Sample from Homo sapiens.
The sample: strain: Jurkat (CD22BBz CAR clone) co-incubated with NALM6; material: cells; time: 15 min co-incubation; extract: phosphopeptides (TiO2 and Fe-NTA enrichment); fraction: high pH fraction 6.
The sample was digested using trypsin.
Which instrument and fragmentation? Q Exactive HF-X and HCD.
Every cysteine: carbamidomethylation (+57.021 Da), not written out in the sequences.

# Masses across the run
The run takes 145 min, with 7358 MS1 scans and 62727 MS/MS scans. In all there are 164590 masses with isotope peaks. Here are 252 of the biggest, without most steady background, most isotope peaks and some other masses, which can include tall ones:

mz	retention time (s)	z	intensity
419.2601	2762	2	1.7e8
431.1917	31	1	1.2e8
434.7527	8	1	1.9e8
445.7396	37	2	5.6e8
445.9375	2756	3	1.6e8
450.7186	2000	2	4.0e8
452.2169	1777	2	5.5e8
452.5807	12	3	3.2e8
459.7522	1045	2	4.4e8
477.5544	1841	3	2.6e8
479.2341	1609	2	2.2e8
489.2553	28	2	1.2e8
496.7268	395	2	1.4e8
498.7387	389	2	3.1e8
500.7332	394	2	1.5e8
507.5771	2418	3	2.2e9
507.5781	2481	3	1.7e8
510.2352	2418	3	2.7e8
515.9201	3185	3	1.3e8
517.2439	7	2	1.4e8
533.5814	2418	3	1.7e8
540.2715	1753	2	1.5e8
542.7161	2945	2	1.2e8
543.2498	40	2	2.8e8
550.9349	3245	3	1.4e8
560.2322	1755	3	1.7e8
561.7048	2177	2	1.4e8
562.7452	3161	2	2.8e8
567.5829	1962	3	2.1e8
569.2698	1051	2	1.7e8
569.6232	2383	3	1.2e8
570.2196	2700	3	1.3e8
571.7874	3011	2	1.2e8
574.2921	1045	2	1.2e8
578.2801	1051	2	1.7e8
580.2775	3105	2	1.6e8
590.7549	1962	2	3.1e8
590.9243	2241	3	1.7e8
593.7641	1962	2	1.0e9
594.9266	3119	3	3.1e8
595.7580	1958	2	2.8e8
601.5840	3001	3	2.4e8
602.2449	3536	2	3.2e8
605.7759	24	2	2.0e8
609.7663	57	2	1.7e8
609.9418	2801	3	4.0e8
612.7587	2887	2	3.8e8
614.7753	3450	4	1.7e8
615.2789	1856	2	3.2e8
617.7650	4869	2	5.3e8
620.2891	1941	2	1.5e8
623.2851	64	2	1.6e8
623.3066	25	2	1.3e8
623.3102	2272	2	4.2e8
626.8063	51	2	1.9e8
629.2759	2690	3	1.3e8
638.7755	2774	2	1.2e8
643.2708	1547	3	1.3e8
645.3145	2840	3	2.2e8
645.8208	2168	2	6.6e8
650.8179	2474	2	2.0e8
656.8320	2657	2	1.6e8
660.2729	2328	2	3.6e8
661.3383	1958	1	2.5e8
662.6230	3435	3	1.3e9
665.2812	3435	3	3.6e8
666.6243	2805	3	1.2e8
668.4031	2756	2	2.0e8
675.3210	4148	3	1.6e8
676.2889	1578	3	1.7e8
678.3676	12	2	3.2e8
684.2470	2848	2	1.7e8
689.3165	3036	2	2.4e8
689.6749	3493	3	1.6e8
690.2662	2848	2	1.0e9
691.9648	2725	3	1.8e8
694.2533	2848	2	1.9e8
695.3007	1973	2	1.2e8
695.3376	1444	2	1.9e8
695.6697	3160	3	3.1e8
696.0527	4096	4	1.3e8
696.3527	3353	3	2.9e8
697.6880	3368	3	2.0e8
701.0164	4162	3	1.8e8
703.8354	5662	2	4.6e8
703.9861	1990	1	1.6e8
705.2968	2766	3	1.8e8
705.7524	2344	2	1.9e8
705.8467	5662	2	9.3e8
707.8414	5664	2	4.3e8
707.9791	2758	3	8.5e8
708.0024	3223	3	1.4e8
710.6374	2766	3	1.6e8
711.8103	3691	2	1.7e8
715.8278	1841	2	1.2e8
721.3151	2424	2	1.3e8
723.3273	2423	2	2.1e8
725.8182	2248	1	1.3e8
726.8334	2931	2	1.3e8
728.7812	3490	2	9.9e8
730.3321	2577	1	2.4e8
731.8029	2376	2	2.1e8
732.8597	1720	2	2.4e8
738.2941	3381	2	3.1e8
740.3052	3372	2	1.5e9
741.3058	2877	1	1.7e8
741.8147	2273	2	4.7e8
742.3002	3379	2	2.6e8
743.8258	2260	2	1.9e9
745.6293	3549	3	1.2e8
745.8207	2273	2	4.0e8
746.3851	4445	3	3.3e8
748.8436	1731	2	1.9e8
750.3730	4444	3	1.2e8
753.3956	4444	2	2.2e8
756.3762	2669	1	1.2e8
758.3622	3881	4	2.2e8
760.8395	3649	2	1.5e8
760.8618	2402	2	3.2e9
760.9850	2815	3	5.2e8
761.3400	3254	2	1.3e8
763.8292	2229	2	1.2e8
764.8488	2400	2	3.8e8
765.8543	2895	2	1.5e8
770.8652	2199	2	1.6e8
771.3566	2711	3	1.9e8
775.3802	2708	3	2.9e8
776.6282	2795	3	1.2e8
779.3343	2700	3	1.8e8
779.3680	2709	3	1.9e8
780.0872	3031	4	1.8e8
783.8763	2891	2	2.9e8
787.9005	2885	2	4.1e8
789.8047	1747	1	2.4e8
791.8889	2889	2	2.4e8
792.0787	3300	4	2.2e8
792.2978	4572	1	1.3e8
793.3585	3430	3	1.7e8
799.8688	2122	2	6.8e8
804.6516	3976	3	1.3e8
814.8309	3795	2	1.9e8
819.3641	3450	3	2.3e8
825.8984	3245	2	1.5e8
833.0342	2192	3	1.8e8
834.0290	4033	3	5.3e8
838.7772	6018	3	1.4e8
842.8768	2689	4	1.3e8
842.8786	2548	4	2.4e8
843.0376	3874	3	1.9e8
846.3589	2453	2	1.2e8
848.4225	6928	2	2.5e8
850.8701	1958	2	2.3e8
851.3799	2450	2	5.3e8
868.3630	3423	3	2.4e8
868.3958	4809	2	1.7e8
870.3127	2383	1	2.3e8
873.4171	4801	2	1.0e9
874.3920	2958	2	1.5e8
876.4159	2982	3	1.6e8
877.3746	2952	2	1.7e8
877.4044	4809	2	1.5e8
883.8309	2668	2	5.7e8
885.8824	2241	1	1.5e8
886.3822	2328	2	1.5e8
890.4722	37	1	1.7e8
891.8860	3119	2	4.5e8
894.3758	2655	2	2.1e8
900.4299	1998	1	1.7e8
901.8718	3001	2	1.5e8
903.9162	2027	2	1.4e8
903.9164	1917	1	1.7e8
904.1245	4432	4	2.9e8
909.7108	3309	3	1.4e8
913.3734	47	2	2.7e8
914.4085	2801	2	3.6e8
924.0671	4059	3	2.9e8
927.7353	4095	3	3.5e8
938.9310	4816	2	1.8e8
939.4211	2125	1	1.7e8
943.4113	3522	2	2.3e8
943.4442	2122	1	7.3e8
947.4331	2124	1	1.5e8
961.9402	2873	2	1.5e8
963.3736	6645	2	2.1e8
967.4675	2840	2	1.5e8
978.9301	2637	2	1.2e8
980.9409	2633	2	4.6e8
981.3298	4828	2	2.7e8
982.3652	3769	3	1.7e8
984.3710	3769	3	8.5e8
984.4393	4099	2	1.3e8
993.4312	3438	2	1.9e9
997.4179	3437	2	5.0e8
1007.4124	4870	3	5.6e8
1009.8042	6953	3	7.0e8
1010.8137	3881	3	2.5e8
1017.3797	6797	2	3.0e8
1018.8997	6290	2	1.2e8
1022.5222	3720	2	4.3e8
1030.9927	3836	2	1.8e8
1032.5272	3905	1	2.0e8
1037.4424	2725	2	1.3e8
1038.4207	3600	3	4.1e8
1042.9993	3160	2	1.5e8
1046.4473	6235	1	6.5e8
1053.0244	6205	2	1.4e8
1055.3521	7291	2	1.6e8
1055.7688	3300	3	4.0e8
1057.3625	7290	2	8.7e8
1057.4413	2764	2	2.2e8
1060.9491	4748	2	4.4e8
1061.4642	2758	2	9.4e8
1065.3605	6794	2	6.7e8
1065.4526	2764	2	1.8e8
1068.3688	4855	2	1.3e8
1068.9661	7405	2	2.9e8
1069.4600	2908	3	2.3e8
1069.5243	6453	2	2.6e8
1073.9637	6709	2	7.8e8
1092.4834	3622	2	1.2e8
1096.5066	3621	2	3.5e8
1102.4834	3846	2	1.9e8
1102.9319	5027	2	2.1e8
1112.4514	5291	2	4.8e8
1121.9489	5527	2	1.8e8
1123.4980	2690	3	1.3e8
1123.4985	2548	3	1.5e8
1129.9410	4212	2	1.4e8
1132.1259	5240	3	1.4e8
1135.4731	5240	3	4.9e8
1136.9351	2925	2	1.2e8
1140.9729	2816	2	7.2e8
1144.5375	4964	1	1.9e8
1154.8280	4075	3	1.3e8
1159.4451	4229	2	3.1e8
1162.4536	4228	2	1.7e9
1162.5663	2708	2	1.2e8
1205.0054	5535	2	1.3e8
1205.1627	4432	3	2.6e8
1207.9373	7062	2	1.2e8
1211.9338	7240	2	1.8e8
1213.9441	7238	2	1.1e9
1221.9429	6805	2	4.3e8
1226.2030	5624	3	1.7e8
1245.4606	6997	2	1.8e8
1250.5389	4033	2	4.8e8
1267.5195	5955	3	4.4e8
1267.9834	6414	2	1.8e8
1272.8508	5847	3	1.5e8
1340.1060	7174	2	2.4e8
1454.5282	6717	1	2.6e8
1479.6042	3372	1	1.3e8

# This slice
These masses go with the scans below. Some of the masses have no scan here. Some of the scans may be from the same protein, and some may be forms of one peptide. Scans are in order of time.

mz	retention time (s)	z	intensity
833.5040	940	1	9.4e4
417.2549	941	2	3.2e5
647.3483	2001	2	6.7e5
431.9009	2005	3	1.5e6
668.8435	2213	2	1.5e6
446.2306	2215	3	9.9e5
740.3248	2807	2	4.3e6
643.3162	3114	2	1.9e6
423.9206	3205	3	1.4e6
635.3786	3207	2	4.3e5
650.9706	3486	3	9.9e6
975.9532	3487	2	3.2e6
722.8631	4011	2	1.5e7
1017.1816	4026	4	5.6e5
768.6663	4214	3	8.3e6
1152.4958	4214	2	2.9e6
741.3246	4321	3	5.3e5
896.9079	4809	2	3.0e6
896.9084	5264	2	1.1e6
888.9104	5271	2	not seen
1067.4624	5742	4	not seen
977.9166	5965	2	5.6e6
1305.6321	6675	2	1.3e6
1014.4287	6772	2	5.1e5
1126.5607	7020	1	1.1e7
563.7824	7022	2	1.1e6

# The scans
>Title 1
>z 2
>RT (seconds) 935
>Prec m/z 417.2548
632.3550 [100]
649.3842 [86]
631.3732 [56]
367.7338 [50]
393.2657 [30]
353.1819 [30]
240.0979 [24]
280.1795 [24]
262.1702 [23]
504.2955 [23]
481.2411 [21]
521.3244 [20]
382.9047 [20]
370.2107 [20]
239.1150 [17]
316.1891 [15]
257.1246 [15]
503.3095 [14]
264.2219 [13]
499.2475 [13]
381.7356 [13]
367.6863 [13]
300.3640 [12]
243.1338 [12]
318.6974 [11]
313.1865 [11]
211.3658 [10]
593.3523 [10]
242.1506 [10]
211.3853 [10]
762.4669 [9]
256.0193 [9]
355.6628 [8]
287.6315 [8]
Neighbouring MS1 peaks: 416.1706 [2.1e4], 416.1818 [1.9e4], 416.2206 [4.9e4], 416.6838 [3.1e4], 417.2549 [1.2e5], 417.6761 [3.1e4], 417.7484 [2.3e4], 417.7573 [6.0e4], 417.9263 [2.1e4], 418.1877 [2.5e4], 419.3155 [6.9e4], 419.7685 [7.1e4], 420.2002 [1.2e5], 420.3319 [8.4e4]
Interpretation: ALGAQIEK(+4) (prob. 99%)
Interpreted peaks: b3 at 242.1506 | internal IE at 243.1338 | internal GAQ at 257.1246 | y2-H2O at 262.1702 | y2 at 280.1795 | b4 at 313.1865 | y6-H2O^2 at 316.1891 | internal LGAQ at 370.2107 | y7^2 at 381.7356 | y3 at 393.2657 | y4-H2O at 503.3095 | y4-NH3 at 504.2955 | y4 at 521.3244 | y6-H2O at 631.3732 | y6-NH3 at 632.3550 | y6 at 649.3842 | y7 at 762.4669

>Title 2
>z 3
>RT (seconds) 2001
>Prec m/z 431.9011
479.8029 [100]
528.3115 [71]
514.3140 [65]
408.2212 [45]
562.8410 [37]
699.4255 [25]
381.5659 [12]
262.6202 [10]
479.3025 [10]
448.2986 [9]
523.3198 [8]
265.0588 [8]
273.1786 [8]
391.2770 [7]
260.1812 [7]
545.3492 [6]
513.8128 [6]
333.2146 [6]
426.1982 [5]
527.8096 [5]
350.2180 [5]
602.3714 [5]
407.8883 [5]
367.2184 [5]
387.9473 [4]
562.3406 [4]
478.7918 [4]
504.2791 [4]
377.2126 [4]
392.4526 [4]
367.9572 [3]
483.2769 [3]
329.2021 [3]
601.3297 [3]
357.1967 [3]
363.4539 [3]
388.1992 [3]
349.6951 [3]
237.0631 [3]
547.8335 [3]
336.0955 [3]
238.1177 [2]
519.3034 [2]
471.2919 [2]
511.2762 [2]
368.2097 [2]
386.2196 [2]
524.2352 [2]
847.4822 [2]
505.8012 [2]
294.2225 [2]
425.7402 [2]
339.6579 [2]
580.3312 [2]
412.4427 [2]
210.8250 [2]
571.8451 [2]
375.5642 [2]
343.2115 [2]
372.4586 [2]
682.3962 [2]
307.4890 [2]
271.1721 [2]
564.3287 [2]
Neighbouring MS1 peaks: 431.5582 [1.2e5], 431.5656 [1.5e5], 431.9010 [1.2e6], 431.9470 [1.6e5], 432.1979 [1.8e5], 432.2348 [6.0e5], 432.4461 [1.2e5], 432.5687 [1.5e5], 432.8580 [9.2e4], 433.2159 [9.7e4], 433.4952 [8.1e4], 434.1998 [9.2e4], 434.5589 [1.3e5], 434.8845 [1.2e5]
Interpretation: APS(ph)PR(+6)PGPGPLR(+6) (prob. 99%)
Interpreted peaks: internal PS(ph)-CO at 237.0631 | b3-H3PO4 at 238.1177 | internal PR(+6) at 260.1812 | internal PS(ph) at 265.0588 | y5^2 at 273.1786 | y2 at 294.2225 | b3 at 336.0955 | y7^2 at 350.2180 | y3 at 391.2770 | y11^3 at 408.2212 | y4 at 448.2986 | y9-NH3^2 at 471.2919 | y9^2 at 479.8029 | y10-H3PO4^2 at 514.3140 | internal PS(ph)PR(+6) at 524.2352 | y5 at 545.3492 | y11-H3PO4^2 at 562.8410 | y6 at 602.3714 | y7-NH3 at 682.3962 | y7 at 699.4255

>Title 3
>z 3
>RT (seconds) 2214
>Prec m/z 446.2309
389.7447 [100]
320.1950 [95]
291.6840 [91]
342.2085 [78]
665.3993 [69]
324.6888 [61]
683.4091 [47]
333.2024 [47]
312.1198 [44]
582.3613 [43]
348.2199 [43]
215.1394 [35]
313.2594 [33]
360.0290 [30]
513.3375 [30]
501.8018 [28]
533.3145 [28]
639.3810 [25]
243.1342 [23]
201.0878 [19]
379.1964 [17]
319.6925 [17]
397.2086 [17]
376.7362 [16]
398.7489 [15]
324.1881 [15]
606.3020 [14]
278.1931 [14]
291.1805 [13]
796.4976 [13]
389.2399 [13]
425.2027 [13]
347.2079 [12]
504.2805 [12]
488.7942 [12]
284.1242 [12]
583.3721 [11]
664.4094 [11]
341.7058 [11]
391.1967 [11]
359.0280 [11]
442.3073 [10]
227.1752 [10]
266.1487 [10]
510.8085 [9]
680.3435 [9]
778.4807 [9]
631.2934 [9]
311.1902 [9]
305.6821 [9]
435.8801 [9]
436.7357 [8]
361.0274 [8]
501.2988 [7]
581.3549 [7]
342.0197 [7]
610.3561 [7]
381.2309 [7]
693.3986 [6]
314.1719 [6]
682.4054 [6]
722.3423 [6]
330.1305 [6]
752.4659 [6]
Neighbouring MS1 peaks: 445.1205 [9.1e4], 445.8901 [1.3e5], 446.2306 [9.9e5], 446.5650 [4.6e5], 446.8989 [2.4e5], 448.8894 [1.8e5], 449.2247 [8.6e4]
Interpretation: EAELLTS(ph)AEK(+4)R(+6) (prob. 99%)
Interpreted peaks: b2 at 201.0878 | y5-H3PO4^2 at 291.6840 | b3-H2O at 312.1198 | y2 at 313.2594 | internal AEL at 314.1719 | b3 at 330.1305 | y6-H3PO4^2 at 342.2085 | y6^2 at 391.1967 | y7-H3PO4^2 at 398.7489 | b4-H2O at 425.2027 | y3 at 442.3073 | y8^2 at 504.2805 | y4 at 513.3375 | y5-H3PO4 at 582.3613 | y5 at 680.3435 | y6-H3PO4 at 683.4091 | y7-H3PO4 at 796.4976

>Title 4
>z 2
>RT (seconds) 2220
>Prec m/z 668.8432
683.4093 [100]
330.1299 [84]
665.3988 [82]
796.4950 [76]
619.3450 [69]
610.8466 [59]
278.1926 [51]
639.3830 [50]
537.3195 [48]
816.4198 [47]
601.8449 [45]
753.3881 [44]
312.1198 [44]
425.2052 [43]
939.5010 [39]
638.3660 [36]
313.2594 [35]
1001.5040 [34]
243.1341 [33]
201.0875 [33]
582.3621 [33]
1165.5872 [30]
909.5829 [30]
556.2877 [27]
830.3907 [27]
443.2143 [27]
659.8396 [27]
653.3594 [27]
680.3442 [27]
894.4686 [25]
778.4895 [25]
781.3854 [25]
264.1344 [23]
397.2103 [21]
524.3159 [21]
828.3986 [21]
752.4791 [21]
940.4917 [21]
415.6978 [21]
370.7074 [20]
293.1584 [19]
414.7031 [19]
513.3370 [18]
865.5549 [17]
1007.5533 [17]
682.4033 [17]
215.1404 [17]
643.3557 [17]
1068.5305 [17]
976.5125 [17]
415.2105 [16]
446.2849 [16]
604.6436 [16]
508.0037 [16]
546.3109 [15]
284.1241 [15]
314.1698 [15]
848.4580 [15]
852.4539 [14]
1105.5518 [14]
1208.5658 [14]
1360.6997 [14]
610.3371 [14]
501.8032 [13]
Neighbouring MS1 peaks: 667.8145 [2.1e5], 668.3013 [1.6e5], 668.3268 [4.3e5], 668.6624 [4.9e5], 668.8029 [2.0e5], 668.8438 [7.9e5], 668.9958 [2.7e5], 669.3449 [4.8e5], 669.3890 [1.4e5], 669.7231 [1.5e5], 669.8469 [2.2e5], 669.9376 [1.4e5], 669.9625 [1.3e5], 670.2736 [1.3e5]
The same neutral mass as scan 3, at another charge and at about the same time. Shared peaks include scan 3's b2, b3, y2, y4 and y5.
Interpretation: EAELLTS(ph)AEK(+4)R(+6) (prob. 98%)
Interpreted peaks: b2 at 201.0875 | b3-H2O at 312.1198 | y2 at 313.2594 | internal AEL at 314.1698 | b3 at 330.1299 | b4-H2O at 425.2052 | b4 at 443.2143 | y4 at 513.3370 | y5-H3PO4 at 582.3621 | prec-H2O^2 at 659.8396 | y5 at 680.3442 | y6-H3PO4 at 683.4093 | y6 at 781.3854 | y7-H3PO4 at 796.4950 | y7 at 894.4686 | y8-H3PO4 at 909.5829 | y8 at 1007.5533

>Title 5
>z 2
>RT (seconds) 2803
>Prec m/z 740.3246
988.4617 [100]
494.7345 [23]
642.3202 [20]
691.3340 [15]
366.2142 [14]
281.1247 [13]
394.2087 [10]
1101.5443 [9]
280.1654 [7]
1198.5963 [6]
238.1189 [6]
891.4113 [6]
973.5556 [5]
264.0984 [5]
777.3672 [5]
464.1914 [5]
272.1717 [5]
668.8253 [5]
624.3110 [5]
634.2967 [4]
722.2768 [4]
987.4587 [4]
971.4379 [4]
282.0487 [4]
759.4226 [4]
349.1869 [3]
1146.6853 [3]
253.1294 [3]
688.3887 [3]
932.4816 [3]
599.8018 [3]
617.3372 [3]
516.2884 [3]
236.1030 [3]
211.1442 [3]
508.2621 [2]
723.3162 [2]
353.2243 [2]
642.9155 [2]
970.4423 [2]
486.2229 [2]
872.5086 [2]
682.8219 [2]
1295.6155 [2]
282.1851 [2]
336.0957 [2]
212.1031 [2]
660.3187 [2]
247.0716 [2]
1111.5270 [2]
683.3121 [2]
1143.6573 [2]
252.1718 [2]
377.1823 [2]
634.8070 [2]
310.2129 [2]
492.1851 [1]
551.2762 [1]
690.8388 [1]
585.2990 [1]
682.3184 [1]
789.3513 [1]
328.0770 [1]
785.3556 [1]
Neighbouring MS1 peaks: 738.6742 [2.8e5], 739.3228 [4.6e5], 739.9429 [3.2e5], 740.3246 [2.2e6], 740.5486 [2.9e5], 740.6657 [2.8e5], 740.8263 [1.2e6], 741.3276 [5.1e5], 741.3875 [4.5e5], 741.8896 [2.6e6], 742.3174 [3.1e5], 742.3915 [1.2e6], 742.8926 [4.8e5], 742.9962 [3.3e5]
Interpretation: NS(ph)PLPNCTYATR(+6) (prob. 99%)
Interpreted peaks: internal PL at 211.1442 | internal PN at 212.1031 | b3-H3PO4 at 281.1247 | b2 at 282.0487 | y2 at 282.1851 | y3 at 353.2243 | b4-H3PO4 at 394.2087 | a4 at 464.1914 | y8-NH3^2 at 486.2229 | b4 at 492.1851 | y8^2 at 494.7345 | y4 at 516.2884 | y9^2 at 551.2762 | y10^2 at 599.8018 | y5 at 617.3372 | prec-H3PO4^2 at 691.3340 | y6 at 777.3672 | y7 at 891.4113 | y8-H2O at 970.4423 | y8-NH3 at 971.4379 | y8 at 988.4617 | y9 at 1101.5443 | y10 at 1198.5963

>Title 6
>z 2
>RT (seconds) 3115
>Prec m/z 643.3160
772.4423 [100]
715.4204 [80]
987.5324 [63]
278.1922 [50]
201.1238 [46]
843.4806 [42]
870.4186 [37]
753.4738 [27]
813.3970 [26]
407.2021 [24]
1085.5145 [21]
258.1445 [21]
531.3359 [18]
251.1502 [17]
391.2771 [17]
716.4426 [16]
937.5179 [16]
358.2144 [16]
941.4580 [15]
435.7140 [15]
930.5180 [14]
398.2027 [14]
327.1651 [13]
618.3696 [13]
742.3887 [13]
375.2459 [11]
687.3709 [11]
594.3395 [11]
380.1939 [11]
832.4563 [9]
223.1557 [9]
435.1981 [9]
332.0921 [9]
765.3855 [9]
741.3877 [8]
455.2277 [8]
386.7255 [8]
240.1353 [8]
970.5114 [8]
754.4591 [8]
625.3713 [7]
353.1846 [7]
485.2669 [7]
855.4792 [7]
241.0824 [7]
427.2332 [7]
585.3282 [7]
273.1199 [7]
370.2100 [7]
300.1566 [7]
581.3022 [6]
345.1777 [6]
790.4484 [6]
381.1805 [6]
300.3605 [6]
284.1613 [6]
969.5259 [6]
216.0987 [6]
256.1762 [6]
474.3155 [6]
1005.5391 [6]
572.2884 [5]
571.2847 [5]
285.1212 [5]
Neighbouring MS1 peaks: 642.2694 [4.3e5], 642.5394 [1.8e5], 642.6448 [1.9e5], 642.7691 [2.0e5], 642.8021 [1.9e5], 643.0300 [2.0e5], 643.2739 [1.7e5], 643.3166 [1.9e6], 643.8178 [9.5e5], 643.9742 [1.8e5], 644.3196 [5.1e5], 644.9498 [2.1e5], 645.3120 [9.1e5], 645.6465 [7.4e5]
Interpretation: SLGSAGPSGT(ph)LPR(+6) (prob. 95%)
Interpreted peaks: b2 at 201.1238 | internal GSA at 216.0987 | b3-H2O at 240.1353 | b3 at 258.1445 | internal GSAG at 273.1199 | y2 at 278.1922 | b4-H2O at 327.1651 | b4 at 345.1777 | y7-H3PO4^2 at 358.2144 | y8-H3PO4^2 at 386.7255 | y3 at 391.2771 | b5-H2O at 398.2027 | y7^2 at 407.2021 | y8^2 at 435.7140 | b6-H2O at 455.2277 | y4-H3PO4 at 474.3155 | y5-H3PO4 at 531.3359 | y4 at 572.2884 | y6-H3PO4 at 618.3696 | y7-H3PO4 at 715.4204 | y8-H3PO4 at 772.4423 | y7 at 813.3970 | y9-H3PO4 at 843.4806 | y8 at 870.4186 | y10-H3PO4 at 930.5180 | y9 at 941.4580 | y11-H3PO4 at 987.5324 | y11 at 1085.5145

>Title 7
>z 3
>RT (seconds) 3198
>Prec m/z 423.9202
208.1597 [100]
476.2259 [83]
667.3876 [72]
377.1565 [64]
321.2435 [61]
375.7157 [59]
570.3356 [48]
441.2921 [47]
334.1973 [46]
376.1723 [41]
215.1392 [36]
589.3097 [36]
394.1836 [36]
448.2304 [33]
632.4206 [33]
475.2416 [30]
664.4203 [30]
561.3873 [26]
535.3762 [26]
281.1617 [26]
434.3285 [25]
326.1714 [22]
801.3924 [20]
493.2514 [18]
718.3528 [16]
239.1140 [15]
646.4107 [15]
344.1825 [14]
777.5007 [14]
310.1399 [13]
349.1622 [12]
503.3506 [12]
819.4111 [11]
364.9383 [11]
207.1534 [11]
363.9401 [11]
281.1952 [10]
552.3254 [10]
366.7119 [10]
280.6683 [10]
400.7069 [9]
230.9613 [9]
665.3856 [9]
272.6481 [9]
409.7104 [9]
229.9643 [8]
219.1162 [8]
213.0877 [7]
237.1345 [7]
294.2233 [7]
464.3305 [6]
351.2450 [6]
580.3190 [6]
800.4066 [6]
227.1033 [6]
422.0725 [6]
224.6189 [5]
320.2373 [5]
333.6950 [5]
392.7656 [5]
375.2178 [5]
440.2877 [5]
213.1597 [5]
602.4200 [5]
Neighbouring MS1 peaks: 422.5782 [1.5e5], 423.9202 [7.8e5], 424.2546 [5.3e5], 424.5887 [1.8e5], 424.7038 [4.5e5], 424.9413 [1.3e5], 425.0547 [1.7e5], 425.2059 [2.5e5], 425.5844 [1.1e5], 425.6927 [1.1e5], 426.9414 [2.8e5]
Interpretation: QQHVIETLIGK(+4) (prob. 99%)
Interpreted peaks: y2 at 208.1597 | internal VI at 213.1597 | internal TL at 215.1392 | internal HV at 237.1345 | b2-H2O at 239.1140 | y3 at 321.2435 | internal IET-H2O at 326.1714 | internal IET at 344.1825 | b3-H2O at 376.1723 | b3-NH3 at 377.1565 | b3 at 394.1836 | b7-H2O^2 at 409.7104 | y4 at 434.3285 | b4-H2O at 475.2416 | b4-NH3 at 476.2259 | b4 at 493.2514 | y5 at 535.3762 | b5-NH3 at 589.3097 | y6-H2O at 646.4107 | y6 at 664.4203 | b6-NH3 at 718.3528 | y7 at 777.5007

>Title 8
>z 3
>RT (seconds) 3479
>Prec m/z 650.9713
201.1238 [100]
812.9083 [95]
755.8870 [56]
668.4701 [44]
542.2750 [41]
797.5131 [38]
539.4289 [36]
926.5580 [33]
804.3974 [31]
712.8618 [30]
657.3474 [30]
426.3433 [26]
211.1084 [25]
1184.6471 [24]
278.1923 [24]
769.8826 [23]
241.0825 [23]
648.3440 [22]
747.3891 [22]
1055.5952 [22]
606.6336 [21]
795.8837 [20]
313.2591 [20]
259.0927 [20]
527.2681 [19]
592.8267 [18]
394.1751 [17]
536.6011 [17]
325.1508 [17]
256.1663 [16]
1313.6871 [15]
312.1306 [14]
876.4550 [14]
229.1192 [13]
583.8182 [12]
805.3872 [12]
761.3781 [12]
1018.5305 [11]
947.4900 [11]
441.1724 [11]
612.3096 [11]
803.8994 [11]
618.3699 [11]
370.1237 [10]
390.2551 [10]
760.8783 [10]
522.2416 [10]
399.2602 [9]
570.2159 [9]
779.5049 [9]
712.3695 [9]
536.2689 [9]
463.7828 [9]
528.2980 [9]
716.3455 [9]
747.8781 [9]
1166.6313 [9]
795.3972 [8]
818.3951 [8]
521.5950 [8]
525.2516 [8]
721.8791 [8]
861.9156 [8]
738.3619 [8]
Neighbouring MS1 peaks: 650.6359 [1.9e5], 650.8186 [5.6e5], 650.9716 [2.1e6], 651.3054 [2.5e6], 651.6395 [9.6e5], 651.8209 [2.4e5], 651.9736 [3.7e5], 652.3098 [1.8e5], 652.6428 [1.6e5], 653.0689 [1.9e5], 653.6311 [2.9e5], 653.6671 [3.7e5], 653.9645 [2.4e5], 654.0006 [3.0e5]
Interpretation: EVNS(ph)QEEEEEELLR(+6)K(+4) (prob. 99%)
Interpreted peaks: a2 at 201.1238 | b2-H2O at 211.1084 | b2 at 229.1192 | internal EE-H2O at 241.0825 | internal EE at 259.0927 | y2 at 313.2591 | b3-H2O at 325.1508 | y6-H2O^2 at 390.2551 | y6^2 at 399.2602 | y3 at 426.3433 | y7^2 at 463.7828 | y8^2 at 528.2980 | y4 at 539.4289 | y9-H2O^2 at 583.8182 | y9^2 at 592.8267 | y10-H2O^2 at 648.3440 | y10^2 at 657.3474 | y5 at 668.4701 | y11-H2O^2 at 712.3695 | y11-NH3^2 at 712.8618 | y12-H3PO4^2 at 755.8870 | y6-H2O at 779.5049 | y6 at 797.5131 | y13-H3PO4^2 at 812.9083 | y7 at 926.5580 | y8 at 1055.5952 | y9-H2O at 1166.6313 | y9 at 1184.6471 | y10 at 1313.6871

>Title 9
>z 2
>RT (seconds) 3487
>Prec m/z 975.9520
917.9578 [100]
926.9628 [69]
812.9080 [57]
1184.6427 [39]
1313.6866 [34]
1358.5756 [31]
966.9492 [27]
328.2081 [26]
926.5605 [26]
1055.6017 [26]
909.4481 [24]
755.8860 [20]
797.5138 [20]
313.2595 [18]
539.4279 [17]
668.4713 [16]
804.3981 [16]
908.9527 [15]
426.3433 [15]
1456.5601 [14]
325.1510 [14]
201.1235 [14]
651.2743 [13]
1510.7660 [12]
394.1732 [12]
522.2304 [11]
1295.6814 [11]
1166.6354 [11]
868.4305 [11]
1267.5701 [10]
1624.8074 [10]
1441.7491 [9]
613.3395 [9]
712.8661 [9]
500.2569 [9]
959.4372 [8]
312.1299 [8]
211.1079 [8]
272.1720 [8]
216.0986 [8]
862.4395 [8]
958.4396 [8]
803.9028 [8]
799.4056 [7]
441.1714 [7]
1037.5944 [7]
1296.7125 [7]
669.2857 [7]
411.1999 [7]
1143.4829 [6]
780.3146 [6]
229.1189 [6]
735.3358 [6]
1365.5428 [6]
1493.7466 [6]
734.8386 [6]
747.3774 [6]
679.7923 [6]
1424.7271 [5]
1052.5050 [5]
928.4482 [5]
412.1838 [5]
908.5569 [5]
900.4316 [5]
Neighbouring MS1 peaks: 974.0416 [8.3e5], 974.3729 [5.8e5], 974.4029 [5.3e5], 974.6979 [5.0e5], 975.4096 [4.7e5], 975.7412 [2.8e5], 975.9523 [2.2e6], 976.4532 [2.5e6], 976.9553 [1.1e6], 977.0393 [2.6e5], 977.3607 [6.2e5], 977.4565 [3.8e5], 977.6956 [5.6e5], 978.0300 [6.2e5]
Same neutral mass as scan 8, in a different charge state and at about the same time. The peaks in common include that scan's y3, y4, y5, y6, y7, y8, y9 and y10.
Interpretation: EVNS(ph)QEEEEEELLR(+6)K(+4) (prob. 99%)
Interpreted peaks: a2 at 201.1235 | b2-H2O at 211.1079 | b2 at 229.1189 | y2 at 313.2595 | b3-H2O at 325.1510 | b4-H3PO4 at 412.1838 | y3 at 426.3433 | y4 at 539.4279 | y5 at 668.4713 | b6-H3PO4 at 669.2857 | y11-NH3^2 at 712.8661 | y12-H3PO4^2 at 755.8860 | y6 at 797.5138 | y13-H3PO4^2 at 812.9080 | y14-H3PO4^2 at 862.4395 | y7 at 926.5605 | prec-H3PO4^2 at 926.9628 | prec-H2O^2 at 966.9492 | y8-H2O at 1037.5944 | y8 at 1055.6017 | y9-H2O at 1166.6354 | y9 at 1184.6427 | y10-H2O at 1295.6814 | y10 at 1313.6866 | y11-NH3 at 1424.7271 | y11 at 1441.7491 | y12-H3PO4 at 1510.7660 | y13-H3PO4 at 1624.8074

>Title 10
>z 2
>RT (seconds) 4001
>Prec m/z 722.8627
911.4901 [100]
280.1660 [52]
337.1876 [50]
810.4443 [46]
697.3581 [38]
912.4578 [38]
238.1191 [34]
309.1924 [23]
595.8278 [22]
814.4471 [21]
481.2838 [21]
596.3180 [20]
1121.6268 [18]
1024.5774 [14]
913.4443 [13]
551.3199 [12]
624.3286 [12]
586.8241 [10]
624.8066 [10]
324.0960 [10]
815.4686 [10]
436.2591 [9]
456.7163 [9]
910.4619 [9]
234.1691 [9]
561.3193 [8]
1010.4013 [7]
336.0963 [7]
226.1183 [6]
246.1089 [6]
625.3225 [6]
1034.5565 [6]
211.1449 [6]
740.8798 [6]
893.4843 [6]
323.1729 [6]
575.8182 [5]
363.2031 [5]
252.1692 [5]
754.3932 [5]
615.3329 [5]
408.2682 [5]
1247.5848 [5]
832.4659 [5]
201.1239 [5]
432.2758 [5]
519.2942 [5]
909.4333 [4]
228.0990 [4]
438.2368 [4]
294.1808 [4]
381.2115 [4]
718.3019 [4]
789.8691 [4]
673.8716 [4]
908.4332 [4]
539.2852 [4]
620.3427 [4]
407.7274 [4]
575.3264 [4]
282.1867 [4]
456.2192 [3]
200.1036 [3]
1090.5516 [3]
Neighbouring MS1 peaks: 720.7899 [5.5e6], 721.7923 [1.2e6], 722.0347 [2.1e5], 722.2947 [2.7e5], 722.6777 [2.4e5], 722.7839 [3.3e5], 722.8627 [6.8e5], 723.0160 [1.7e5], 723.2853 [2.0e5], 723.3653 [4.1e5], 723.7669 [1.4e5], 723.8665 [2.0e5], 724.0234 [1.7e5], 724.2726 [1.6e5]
Interpretation: VGS(ph)PLTLTDAQTR(+6) (prob. 99%)
Interpreted peaks: internal AQ at 200.1036 | internal PL at 211.1449 | b3-H3PO4 at 226.1183 | y2 at 282.1867 | b4-H3PO4 at 323.1729 | b3 at 324.0960 | b5-H3PO4 at 436.2591 | y4 at 481.2838 | y10^2 at 561.3193 | y11-H3PO4^2 at 595.8278 | prec-H3PO4^2 at 673.8716 | y6 at 697.3581 | y7 at 810.4443 | y8-H2O at 893.4843 | y8 at 911.4901 | y9 at 1024.5774 | y10 at 1121.6268

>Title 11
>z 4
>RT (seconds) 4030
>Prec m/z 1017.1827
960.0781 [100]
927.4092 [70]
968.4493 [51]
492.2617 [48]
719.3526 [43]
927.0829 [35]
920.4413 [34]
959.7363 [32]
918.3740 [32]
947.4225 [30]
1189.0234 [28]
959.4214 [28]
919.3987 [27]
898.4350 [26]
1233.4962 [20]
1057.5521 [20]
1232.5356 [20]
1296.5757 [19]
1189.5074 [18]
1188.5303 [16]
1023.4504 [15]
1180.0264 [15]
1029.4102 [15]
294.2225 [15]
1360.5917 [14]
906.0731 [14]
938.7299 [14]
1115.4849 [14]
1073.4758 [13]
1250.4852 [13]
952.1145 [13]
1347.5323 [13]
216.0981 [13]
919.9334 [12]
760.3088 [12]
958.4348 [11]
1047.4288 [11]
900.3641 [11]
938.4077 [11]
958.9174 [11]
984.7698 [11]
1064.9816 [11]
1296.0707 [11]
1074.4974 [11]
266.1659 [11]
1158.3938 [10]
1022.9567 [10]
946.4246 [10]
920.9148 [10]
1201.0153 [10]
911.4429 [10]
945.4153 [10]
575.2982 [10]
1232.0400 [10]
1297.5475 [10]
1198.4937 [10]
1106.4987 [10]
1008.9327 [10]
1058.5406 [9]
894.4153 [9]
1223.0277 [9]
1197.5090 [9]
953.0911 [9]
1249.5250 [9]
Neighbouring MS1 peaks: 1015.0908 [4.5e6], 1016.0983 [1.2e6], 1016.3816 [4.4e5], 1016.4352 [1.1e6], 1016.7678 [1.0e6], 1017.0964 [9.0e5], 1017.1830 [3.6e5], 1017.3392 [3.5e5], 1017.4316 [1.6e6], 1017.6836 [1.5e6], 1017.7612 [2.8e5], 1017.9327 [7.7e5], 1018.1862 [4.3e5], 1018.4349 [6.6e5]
Interpretation: K(+4)DDENIPMETEETHLEETTESQQNGEEGTST(ph)PEDK(+4) (prob. 75%) / K(+4)DDENIPMETEETHLEETTESQQNGEEGTS(ph)TPEDK(+4) (prob. 10%)
The peaks do not settle the modification site.
Interpreted peaks, taking the likeliest candidate: y2 at 266.1659 | y4 at 492.2617 | y5-H3PO4 at 575.2982 | b6 at 719.3526 | y6 at 760.3088 | y8-H2O at 900.3641 | y8 at 918.3740 | b16^2 at 958.4348 | b17^2 at 1022.9567 | b17^2+i at 1023.4504 | y9-H2O at 1029.4102 | y9 at 1047.4288 | b18^2 at 1073.4758 | b19-NH3^2 at 1115.4849 | b20^2 at 1188.5303 | b20^2+i at 1189.0234 | b21-H2O^2 at 1223.0277 | b21^2 at 1232.0400 | b21^2+i at 1232.5356 | y11 at 1233.4962 | b22^2 at 1296.0707 | b22^2+i at 1296.5757 | y12 at 1347.5323

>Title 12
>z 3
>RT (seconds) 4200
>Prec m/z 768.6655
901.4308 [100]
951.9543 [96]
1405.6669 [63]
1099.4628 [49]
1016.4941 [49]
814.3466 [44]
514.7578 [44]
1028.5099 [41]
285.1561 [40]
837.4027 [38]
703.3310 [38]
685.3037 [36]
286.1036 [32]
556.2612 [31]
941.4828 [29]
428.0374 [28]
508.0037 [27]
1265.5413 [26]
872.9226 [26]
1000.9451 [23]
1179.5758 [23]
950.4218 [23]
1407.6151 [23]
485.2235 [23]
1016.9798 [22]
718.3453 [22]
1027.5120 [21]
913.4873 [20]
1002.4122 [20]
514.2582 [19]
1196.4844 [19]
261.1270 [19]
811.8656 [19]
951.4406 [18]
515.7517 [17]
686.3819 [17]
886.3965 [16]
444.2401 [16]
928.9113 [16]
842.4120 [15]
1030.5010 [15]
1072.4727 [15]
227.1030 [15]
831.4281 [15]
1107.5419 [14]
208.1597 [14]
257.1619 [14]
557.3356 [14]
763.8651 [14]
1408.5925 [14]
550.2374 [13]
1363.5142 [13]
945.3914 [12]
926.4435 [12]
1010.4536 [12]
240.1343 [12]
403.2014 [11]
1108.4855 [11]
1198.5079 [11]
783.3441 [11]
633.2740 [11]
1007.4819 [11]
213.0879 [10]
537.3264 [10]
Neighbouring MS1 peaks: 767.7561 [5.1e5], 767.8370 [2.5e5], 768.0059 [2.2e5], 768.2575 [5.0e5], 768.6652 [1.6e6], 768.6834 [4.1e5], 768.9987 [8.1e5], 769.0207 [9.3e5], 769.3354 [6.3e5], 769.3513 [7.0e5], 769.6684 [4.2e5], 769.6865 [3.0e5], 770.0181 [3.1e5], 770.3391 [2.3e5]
Interpretation: SSETGAFR(+6)VPS(ph)PGMEEAGCSR(+6) (prob. 99%)
Interpreted peaks: b3-H2O at 286.1036 | y4 at 485.2235 | y10^2 at 550.2374 | y5 at 556.2612 | y12-H3PO4^2 at 633.2740 | y6 at 685.3037 | y14-H3PO4^2 at 763.8651 | y7 at 814.3466 | y15-H3PO4^2 at 837.4027 | b8 at 842.4120 | y16-H3PO4^2 at 872.9226 | y15^2 at 886.3965 | y17-H3PO4^2 at 901.4308 | a9 at 913.4873 | b9 at 941.4828 | y8 at 945.3914 | y17^2 at 950.4218 | y18-H3PO4^2 at 951.9543 | y18^2 at 1000.9451 | y9 at 1002.4122 | y10 at 1099.4628 | y12-H3PO4 at 1265.5413 | y12 at 1363.5142

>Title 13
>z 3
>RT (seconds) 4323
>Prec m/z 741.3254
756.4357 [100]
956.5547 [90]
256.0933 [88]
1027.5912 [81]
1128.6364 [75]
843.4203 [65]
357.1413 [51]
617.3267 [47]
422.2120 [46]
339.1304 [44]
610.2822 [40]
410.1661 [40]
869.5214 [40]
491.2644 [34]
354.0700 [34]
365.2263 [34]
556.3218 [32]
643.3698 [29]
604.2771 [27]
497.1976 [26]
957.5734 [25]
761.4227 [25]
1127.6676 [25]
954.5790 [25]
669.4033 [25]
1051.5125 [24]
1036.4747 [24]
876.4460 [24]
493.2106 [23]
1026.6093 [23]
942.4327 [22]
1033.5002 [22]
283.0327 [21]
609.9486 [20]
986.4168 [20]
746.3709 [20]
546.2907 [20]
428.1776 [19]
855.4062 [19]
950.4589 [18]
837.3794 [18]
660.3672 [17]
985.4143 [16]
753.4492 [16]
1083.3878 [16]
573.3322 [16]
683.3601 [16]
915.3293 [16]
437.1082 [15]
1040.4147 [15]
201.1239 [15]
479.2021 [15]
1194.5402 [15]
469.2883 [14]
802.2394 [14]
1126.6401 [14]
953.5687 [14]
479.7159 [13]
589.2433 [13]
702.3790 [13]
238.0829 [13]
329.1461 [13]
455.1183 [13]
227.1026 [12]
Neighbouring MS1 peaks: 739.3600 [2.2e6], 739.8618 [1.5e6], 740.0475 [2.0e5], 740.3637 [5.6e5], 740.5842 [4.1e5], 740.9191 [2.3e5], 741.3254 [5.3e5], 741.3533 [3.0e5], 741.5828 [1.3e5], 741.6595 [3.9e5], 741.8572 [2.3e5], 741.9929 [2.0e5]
Interpretation: TRS(ph)M(ox)DDLLSACDTSSPLTR (prob. 65%) / T(ph)RSM(ox)DDLLSACDTSSPLTR (prob. 25%)
The peaks do not settle the modification site.
Interpreted peaks, taking the likeliest candidate: y5 at 573.3322 | b5-H3PO4 at 589.2433 | y6 at 660.3672 | y7 at 761.4227 | b6 at 802.2394 | y8 at 876.4460 | b7 at 915.3293 | y9 at 1036.4747 | y11 at 1194.5402

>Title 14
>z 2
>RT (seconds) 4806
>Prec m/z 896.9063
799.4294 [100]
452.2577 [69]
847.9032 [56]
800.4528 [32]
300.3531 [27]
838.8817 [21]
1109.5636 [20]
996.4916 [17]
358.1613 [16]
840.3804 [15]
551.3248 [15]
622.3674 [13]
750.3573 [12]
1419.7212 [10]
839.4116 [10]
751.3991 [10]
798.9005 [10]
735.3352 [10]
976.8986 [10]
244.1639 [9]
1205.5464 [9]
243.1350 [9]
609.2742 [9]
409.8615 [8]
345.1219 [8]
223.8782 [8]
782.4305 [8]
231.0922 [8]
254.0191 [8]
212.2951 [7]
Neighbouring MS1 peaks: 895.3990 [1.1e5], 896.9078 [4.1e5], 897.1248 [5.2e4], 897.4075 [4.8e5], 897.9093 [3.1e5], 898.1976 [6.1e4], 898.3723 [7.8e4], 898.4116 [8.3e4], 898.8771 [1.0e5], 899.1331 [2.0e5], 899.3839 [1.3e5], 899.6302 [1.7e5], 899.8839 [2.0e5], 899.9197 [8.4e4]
Interpretation: M(ox)QS(ph)LQLDCVAVPSSR(+6) (prob. 99%)
Interpreted peaks: b3-H3PO4 at 345.1219 | y4 at 452.2577 | y5 at 551.3248 | y6 at 622.3674 | y13-H2O^2 at 750.3573 | y9 at 996.4916 | y10 at 1109.5636 | y13-H3PO4 at 1419.7212

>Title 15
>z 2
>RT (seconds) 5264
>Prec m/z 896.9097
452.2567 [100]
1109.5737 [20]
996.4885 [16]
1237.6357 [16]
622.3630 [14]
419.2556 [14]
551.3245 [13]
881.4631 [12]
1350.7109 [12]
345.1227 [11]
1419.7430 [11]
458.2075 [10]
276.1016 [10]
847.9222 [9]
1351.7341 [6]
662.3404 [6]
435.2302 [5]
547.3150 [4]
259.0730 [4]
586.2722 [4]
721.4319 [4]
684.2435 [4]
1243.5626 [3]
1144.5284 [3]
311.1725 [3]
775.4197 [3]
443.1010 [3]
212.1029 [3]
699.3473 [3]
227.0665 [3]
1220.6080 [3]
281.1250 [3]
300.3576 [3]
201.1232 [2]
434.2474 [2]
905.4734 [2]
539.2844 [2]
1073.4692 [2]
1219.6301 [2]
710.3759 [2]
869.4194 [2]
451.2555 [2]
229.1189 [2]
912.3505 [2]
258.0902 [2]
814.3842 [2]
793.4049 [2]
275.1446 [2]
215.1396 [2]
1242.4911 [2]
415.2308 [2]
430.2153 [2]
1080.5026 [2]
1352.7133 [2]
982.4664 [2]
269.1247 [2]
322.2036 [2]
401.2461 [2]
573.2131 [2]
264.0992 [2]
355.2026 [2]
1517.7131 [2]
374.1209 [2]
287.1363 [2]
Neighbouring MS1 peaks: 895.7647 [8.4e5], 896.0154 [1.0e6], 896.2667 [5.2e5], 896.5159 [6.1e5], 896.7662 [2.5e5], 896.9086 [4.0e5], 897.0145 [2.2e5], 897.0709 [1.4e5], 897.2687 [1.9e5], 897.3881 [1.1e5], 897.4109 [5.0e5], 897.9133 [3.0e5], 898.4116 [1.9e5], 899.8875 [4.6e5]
The same precursor as scan 14, but 8 min later. Shared peaks include scan 14's y4, y5, y6, y9 and y10.
Interpretation: M(ox)QS(ph)LQLDCVAVPSSR(+6) (prob. 99%)
Interpreted peaks: internal LD-CO at 201.1232 | b2-CH4SO at 212.1029 | internal LD at 229.1189 | b2-H2O at 258.0902 | b2-NH3 at 259.0730 | b2 at 276.1016 | b3-H3PO4 at 345.1227 | y3 at 355.2026 | internal CVAV at 430.2153 | y4-H2O at 434.2474 | y4-NH3 at 435.2302 | b3 at 443.1010 | y4 at 452.2567 | b4-H3PO4 at 458.2075 | y5 at 551.3245 | b5-H3PO4 at 586.2722 | y6 at 622.3630 | b5 at 684.2435 | b6-H3PO4 at 699.3473 | y13-H3PO4^2 at 710.3759 | y7 at 721.4319 | b7-H3PO4 at 814.3842 | prec-H3PO4^2 at 847.9222 | y8 at 881.4631 | b7 at 912.3505 | y9 at 996.4885 | b9-H3PO4 at 1073.4692 | y10 at 1109.5737 | y11-H2O at 1219.6301 | y11-NH3 at 1220.6080 | y11 at 1237.6357 | b10 at 1242.4911 | y12 at 1350.7109 | y13-H3PO4 at 1419.7430 | y13 at 1517.7131

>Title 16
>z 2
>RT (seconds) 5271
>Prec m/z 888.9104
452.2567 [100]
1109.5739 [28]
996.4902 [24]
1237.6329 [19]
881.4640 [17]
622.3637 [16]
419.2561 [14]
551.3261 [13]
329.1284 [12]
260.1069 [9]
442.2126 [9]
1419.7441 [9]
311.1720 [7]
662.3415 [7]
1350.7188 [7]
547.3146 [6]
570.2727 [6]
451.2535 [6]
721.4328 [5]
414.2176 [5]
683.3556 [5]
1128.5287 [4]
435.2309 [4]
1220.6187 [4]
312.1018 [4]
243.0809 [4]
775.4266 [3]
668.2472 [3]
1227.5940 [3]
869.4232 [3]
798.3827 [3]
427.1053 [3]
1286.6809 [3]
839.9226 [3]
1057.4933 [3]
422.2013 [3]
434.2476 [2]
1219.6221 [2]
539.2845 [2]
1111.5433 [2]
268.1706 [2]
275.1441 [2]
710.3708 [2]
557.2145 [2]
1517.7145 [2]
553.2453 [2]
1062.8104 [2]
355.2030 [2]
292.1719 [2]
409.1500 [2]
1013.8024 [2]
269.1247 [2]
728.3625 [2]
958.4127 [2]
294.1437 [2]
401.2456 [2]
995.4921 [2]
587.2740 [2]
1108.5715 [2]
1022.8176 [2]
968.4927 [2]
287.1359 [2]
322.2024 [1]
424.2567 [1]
Compared with scan 14, this peptide measures about 15.99 Da lighter. The peaks in common include that scan's y4, y5, y6, y9 and y10.
Interpretation: MQS(ph)LQLDCVAVPSSR(+6) (prob. 99%)
Interpreted peaks: b2-NH3 at 243.0809 | b2 at 260.1069 | y2 at 268.1706 | b3-H3PO4 at 329.1284 | y3 at 355.2030 | internal QS(ph)L at 409.1500 | b3 at 427.1053 | y4-H2O at 434.2476 | y4-NH3 at 435.2309 | b4-H3PO4 at 442.2126 | y4 at 452.2567 | y5 at 551.3261 | b5-H3PO4 at 570.2727 | y6 at 622.3637 | b5 at 668.2472 | b6-H3PO4 at 683.3556 | y13-H3PO4^2 at 710.3708 | y7 at 721.4328 | b7-H3PO4 at 798.3827 | prec-H3PO4^2 at 839.9226 | y8 at 881.4640 | b8-H3PO4 at 958.4127 | y9 at 996.4902 | y10 at 1109.5739 | b10-H3PO4 at 1128.5287 | y11-H2O at 1219.6221 | b11-H3PO4 at 1227.5940 | y11 at 1237.6329 | y12 at 1350.7188 | y13-H3PO4 at 1419.7441 | y13 at 1517.7145

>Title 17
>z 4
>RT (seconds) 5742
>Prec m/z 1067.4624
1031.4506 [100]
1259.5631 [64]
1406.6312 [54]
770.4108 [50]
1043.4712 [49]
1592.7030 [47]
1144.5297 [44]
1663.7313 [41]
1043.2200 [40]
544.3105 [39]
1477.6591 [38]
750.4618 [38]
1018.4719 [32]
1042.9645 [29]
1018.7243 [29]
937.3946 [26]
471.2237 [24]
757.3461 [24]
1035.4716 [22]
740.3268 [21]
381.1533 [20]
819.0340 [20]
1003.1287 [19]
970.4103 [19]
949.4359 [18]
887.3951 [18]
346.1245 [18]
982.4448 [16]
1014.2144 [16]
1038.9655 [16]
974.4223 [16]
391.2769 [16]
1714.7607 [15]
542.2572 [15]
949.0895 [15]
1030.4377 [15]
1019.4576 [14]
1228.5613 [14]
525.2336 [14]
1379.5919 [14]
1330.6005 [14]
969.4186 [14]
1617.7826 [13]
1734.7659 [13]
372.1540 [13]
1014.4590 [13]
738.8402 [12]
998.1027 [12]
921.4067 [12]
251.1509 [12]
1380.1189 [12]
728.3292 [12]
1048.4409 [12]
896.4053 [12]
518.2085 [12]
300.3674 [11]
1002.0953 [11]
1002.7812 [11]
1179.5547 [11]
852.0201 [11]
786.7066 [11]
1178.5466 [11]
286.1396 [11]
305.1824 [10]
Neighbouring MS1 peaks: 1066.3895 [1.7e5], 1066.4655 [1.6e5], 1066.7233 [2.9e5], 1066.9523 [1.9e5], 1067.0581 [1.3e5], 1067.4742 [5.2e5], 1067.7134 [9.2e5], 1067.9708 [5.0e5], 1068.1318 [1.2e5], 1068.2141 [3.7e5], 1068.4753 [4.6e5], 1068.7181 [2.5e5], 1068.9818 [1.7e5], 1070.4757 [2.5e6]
Interpretation: DQHHLGS(ph)PS(ph)RLSVGEQPDVTHDPYEFLQS(ph)PEPAASAK (prob. 45%) / DQHHLGS(ph)PSRLS(ph)VGEQPDVTHDPYEFLQS(ph)PEPAASAK (prob. 35%)
The peaks do not settle the modification site.
Interpreted peaks, taking the likeliest candidate: internal VGE at 286.1396 | y3 at 305.1824 | b3 at 381.1533 | b4 at 518.2085 | y6 at 544.3105 | b13-H3PO4^2 at 738.8402 | b7-H3PO4 at 757.3461 | y8 at 770.4108 | y9 at 937.3946 | b26^3 at 1030.4377 | prec-H3PO4^4 at 1042.9645 | prec-H3PO4^4+i at 1043.2200 | prec-H3PO4^4+2i at 1043.4712 | y10-NH3 at 1048.4409 | y11 at 1178.5466 | y11+i at 1179.5547 | b27-H2O^2 at 1592.7030 | y15 at 1714.7607

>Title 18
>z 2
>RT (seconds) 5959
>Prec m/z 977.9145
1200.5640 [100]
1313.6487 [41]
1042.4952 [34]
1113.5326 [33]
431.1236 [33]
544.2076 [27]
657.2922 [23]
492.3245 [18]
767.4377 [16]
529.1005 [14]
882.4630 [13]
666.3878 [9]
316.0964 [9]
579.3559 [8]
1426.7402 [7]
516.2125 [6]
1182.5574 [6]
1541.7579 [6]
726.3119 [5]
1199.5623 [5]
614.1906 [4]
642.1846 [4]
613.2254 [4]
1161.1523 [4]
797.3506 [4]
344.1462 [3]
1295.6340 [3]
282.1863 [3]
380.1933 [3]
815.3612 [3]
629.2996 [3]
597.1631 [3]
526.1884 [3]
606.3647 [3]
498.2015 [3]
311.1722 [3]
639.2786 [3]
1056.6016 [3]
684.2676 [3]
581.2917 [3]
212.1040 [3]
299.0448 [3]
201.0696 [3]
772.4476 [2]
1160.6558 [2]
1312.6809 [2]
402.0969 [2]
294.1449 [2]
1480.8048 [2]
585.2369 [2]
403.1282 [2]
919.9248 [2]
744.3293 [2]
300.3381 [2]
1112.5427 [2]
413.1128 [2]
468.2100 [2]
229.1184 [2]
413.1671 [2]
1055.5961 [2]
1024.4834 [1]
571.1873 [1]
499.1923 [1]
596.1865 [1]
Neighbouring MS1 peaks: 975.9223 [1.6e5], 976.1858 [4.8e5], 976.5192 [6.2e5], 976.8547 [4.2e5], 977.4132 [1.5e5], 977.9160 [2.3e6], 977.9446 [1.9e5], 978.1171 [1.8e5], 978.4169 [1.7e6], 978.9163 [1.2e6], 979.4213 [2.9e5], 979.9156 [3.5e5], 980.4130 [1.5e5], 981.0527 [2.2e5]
Interpretation: S(ph)MDDLLSACDTSSPLTR(+6) (prob. 99%)
Interpreted peaks: b2-H3PO4 at 201.0696 | internal DL at 229.1184 | y2 at 282.1863 | b2 at 299.0448 | b3-H3PO4 at 316.0964 | internal DDL at 344.1462 | b4-H3PO4 at 431.1236 | y4 at 492.3245 | b4 at 529.1005 | b5-H3PO4 at 544.2076 | y5 at 579.3559 | a5 at 614.1906 | b5 at 642.1846 | b6-H3PO4 at 657.2922 | y6 at 666.3878 | b7-H3PO4 at 744.3293 | y7 at 767.4377 | b8-H3PO4 at 815.3612 | y8 at 882.4630 | y9-H2O at 1024.4834 | y9 at 1042.4952 | y10 at 1113.5326 | y11-H2O at 1182.5574 | y11 at 1200.5640 | y12-H2O at 1295.6340 | y12 at 1313.6487 | y13 at 1426.7402 | y14 at 1541.7579

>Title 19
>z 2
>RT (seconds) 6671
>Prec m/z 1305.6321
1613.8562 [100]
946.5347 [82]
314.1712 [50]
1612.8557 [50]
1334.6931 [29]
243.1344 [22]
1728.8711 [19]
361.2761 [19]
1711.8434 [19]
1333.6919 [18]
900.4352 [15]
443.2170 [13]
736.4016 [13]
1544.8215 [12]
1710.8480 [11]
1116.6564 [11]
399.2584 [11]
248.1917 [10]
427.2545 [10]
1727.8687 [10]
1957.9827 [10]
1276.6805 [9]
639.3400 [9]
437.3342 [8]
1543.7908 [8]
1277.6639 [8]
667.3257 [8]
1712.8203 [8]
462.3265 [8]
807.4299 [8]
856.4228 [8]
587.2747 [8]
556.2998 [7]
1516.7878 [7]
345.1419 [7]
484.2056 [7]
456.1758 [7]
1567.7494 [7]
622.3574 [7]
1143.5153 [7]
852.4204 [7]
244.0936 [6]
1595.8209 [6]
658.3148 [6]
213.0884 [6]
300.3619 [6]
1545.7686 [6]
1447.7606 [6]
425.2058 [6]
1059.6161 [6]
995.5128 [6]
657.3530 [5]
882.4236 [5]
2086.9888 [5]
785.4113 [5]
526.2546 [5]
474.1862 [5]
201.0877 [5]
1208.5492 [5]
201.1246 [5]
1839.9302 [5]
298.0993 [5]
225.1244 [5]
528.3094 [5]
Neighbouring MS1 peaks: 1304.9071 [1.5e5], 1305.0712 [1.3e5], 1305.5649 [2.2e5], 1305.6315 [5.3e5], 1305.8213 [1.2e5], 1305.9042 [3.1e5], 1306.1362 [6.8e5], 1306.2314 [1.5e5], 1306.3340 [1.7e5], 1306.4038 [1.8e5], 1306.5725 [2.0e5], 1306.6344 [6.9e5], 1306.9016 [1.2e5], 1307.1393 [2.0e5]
Interpretation: LEAIETQDPS(ph)LGCGLPLNCTPIK(+4) (prob. 99%)
Interpreted peaks: internal EA at 201.0877 | internal DP at 213.0884 | b2-H2O at 225.1244 | b2 at 243.1344 | internal QD at 244.0936 | b3 at 314.1712 | internal TQD at 345.1419 | y3 at 361.2761 | b4 at 427.2545 | internal EAIE at 443.2170 | y4 at 462.3265 | internal ETQD at 474.1862 | a5 at 528.3094 | b5 at 556.2998 | y5 at 622.3574 | b6-H2O at 639.3400 | b6 at 657.3530 | y6 at 736.4016 | b7 at 785.4113 | b8-H2O at 882.4236 | b8 at 900.4352 | y8 at 946.5347 | y9 at 1059.6161 | y10 at 1116.6564 | y11 at 1276.6805 | y12 at 1333.6919 | y12+i at 1334.6931 | y15-H3PO4 at 1612.8557 | y15 at 1710.8480 | y15+i at 1711.8434 | y16-H3PO4 at 1727.8687 | y16-H3PO4+i at 1728.8711

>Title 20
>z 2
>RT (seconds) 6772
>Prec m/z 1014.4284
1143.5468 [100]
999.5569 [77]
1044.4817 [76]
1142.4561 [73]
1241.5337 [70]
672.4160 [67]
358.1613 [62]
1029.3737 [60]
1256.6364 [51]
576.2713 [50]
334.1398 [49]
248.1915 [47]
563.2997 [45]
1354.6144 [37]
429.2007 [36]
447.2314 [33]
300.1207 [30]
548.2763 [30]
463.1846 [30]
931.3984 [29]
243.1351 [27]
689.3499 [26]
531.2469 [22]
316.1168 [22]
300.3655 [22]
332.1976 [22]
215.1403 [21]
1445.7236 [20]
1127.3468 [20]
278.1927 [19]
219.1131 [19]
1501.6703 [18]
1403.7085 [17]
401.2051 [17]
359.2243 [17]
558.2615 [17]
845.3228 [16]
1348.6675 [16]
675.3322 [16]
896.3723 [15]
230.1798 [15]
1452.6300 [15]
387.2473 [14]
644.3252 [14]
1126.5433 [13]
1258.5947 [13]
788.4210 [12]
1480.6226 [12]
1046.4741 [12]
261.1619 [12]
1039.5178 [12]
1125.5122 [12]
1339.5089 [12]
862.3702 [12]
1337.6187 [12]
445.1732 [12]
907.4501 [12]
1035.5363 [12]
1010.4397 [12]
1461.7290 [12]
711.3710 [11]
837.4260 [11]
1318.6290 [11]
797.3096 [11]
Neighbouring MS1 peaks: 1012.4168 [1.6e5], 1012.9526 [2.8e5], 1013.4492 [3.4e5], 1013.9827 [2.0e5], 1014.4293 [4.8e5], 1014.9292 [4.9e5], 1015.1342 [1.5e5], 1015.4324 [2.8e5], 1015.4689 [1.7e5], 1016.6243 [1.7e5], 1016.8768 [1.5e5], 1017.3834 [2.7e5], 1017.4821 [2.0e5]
Interpretation: LEDAFIVIS(ph)DS(ph)DGEEPK(+4) (prob. 99%)
Interpreted peaks: a2 at 215.1403 | y2-H2O at 230.1798 | b2 at 243.1351 | y2 at 248.1915 | internal EDA at 316.1168 | internal AFI at 332.1976 | internal DAF at 334.1398 | b3 at 358.1613 | y3-H2O at 359.2243 | a4 at 401.2051 | b4 at 429.2007 | internal EDAF at 463.1846 | a5 at 548.2763 | b5-H2O at 558.2615 | y5 at 563.2997 | b5 at 576.2713 | b6 at 689.3499 | b7 at 788.4210 | y7 at 845.3228 | y8-H3PO4 at 862.3702 | y9-H3PO4 at 1029.3737 | y9 at 1127.3468 | y10-H3PO4 at 1142.4561 | y11-H3PO4 at 1241.5337 | y11 at 1339.5089 | y12-H3PO4 at 1354.6144 | y13-H3PO4 at 1501.6703

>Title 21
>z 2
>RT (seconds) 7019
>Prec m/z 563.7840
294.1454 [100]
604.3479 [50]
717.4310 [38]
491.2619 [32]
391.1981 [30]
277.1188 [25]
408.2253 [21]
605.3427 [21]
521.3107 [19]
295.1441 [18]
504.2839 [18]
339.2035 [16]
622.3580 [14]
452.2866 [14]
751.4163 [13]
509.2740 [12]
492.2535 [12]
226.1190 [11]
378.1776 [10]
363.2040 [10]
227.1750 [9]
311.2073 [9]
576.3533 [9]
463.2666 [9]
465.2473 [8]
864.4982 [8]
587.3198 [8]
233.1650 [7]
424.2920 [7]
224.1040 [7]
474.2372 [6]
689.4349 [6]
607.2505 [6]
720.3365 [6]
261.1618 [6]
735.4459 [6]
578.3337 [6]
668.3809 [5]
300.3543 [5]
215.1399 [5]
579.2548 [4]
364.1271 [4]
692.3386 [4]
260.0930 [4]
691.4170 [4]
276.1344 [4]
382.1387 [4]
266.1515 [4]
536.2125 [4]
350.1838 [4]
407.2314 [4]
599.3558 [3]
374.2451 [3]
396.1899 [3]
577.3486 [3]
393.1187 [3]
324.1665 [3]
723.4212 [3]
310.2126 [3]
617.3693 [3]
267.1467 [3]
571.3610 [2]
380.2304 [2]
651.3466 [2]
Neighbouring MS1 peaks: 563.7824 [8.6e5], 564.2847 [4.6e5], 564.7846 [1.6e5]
Interpretation: LTS(ph)PGALLFQ (prob. 98%)
Interpreted peaks: b2 at 215.1399 | internal PGA at 226.1190 | y2-H2O at 276.1344 | y2-NH3 at 277.1188 | y2 at 294.1454 | internal PGAL at 339.2035 | b3-H2O at 364.1271 | internal LLF at 374.2451 | b3 at 382.1387 | internal S(ph)PGA at 393.1187 | y3 at 407.2314 | internal PGALL at 452.2866 | b6-H3PO4 at 509.2740 | b5 at 536.2125 | a6 at 579.2548 | internal PGALLF at 599.3558 | b6 at 607.2505 | b7-H3PO4 at 622.3580 | a7 at 692.3386 | b7 at 720.3365 | b8-H3PO4 at 735.4459

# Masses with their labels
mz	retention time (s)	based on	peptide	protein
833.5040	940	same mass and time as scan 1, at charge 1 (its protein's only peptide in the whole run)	ALGAQIEK(+4)	SDE2 (rests on one peptide)
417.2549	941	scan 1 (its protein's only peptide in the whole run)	ALGAQIEK(+4)	SDE2 (rests on one peptide)
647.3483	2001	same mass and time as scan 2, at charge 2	APS(ph)PR(+6)PGPGPLR(+6)	PPP1R13L
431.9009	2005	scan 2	APS(ph)PR(+6)PGPGPLR(+6)	PPP1R13L
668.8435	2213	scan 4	EAELLTS(ph)AEK(+4)R(+6)	BUB1B
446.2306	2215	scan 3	EAELLTS(ph)AEK(+4)R(+6)	BUB1B
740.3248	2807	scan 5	NS(ph)PLPNCTYATR(+6)	TJAP1
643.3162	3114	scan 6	SLGSAGPSGT(ph)LPR(+6)	PPP1R13L
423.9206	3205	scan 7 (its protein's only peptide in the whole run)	QQHVIETLIGK(+4)	CCT5 (rests on one peptide)
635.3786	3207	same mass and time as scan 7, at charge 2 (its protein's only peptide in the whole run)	QQHVIETLIGK(+4)	CCT5 (rests on one peptide)
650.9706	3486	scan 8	EVNS(ph)QEEEEEELLR(+6)K(+4)	UIMC1
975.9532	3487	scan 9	EVNS(ph)QEEEEEELLR(+6)K(+4)	UIMC1
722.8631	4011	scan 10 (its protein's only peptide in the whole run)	VGS(ph)PLTLTDAQTR(+6)	PKP4 (rests on one peptide)
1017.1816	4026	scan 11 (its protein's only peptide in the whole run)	K(+4)DDENIPMETEETHLEETTESQQNGEEGTST(ph)PEDK(+4) (site uncertain)	SMARCE1 (rests on one peptide)
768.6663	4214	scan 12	SSETGAFR(+6)VPS(ph)PGMEEAGCSR(+6)	UIMC1
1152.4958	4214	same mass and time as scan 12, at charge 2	SSETGAFR(+6)VPS(ph)PGMEEAGCSR(+6)	UIMC1
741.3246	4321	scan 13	TRS(ph)M(ox)DDLLSACDTSSPLTR (site uncertain)	MTMR4
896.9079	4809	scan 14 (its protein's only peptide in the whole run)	M(ox)QS(ph)LQLDCVAVPSSR(+6)	RIPK1 (rests on one peptide)
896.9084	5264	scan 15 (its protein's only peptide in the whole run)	M(ox)QS(ph)LQLDCVAVPSSR(+6)	RIPK1 (rests on one peptide)
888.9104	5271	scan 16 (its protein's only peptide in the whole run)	MQS(ph)LQLDCVAVPSSR(+6)	RIPK1 (rests on one peptide)
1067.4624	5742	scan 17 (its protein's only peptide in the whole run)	DQHHLGS(ph)PS(ph)RLSVGEQPDVTHDPYEFLQS(ph)PEPAASAK (only a guess)	BRD9, if the peptide is right (rests on one peptide)
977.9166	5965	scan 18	S(ph)MDDLLSACDTSSPLTR(+6)	MTMR4
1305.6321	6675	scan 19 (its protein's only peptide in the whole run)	LEAIETQDPS(ph)LGCGLPLNCTPIK(+4)	ASF1B (rests on one peptide)
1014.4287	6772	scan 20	LEDAFIVIS(ph)DS(ph)DGEEPK(+4)	UIMC1
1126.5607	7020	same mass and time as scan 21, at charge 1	LTS(ph)PGALLFQ	BUB1B
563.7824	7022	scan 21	LTS(ph)PGALLFQ	BUB1B

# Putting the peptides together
- Scans 2 and 6: 2 peptides of RelA-associated inhibitor (PPP1R13L, Q8WUF5). These scans cover residues 156-167 and 332-344 of its 828 residues.
- Scans 3, 4 and 21: 2 peptides of Mitotic checkpoint serine/threonine-protein kinase BUB1 beta (BUB1B, O60566). These scans cover residues 429-439 and 1041-1050 of its 1050 residues.
- Scans 8, 9, 12 and 20: 3 peptides of BRCA1-A complex subunit RAP80 (UIMC1, Q96RL1). These scans cover residues 36-52, 98-112 and 643-663 of its 719 residues.
- Scans 13 and 18: 2 peptides of Phosphatidylinositol-3,5-bisphosphate 3-phosphatase MTMR4 (MTMR4, Q9NYA4). These scans cover residues 608-626 of its 1195 residues.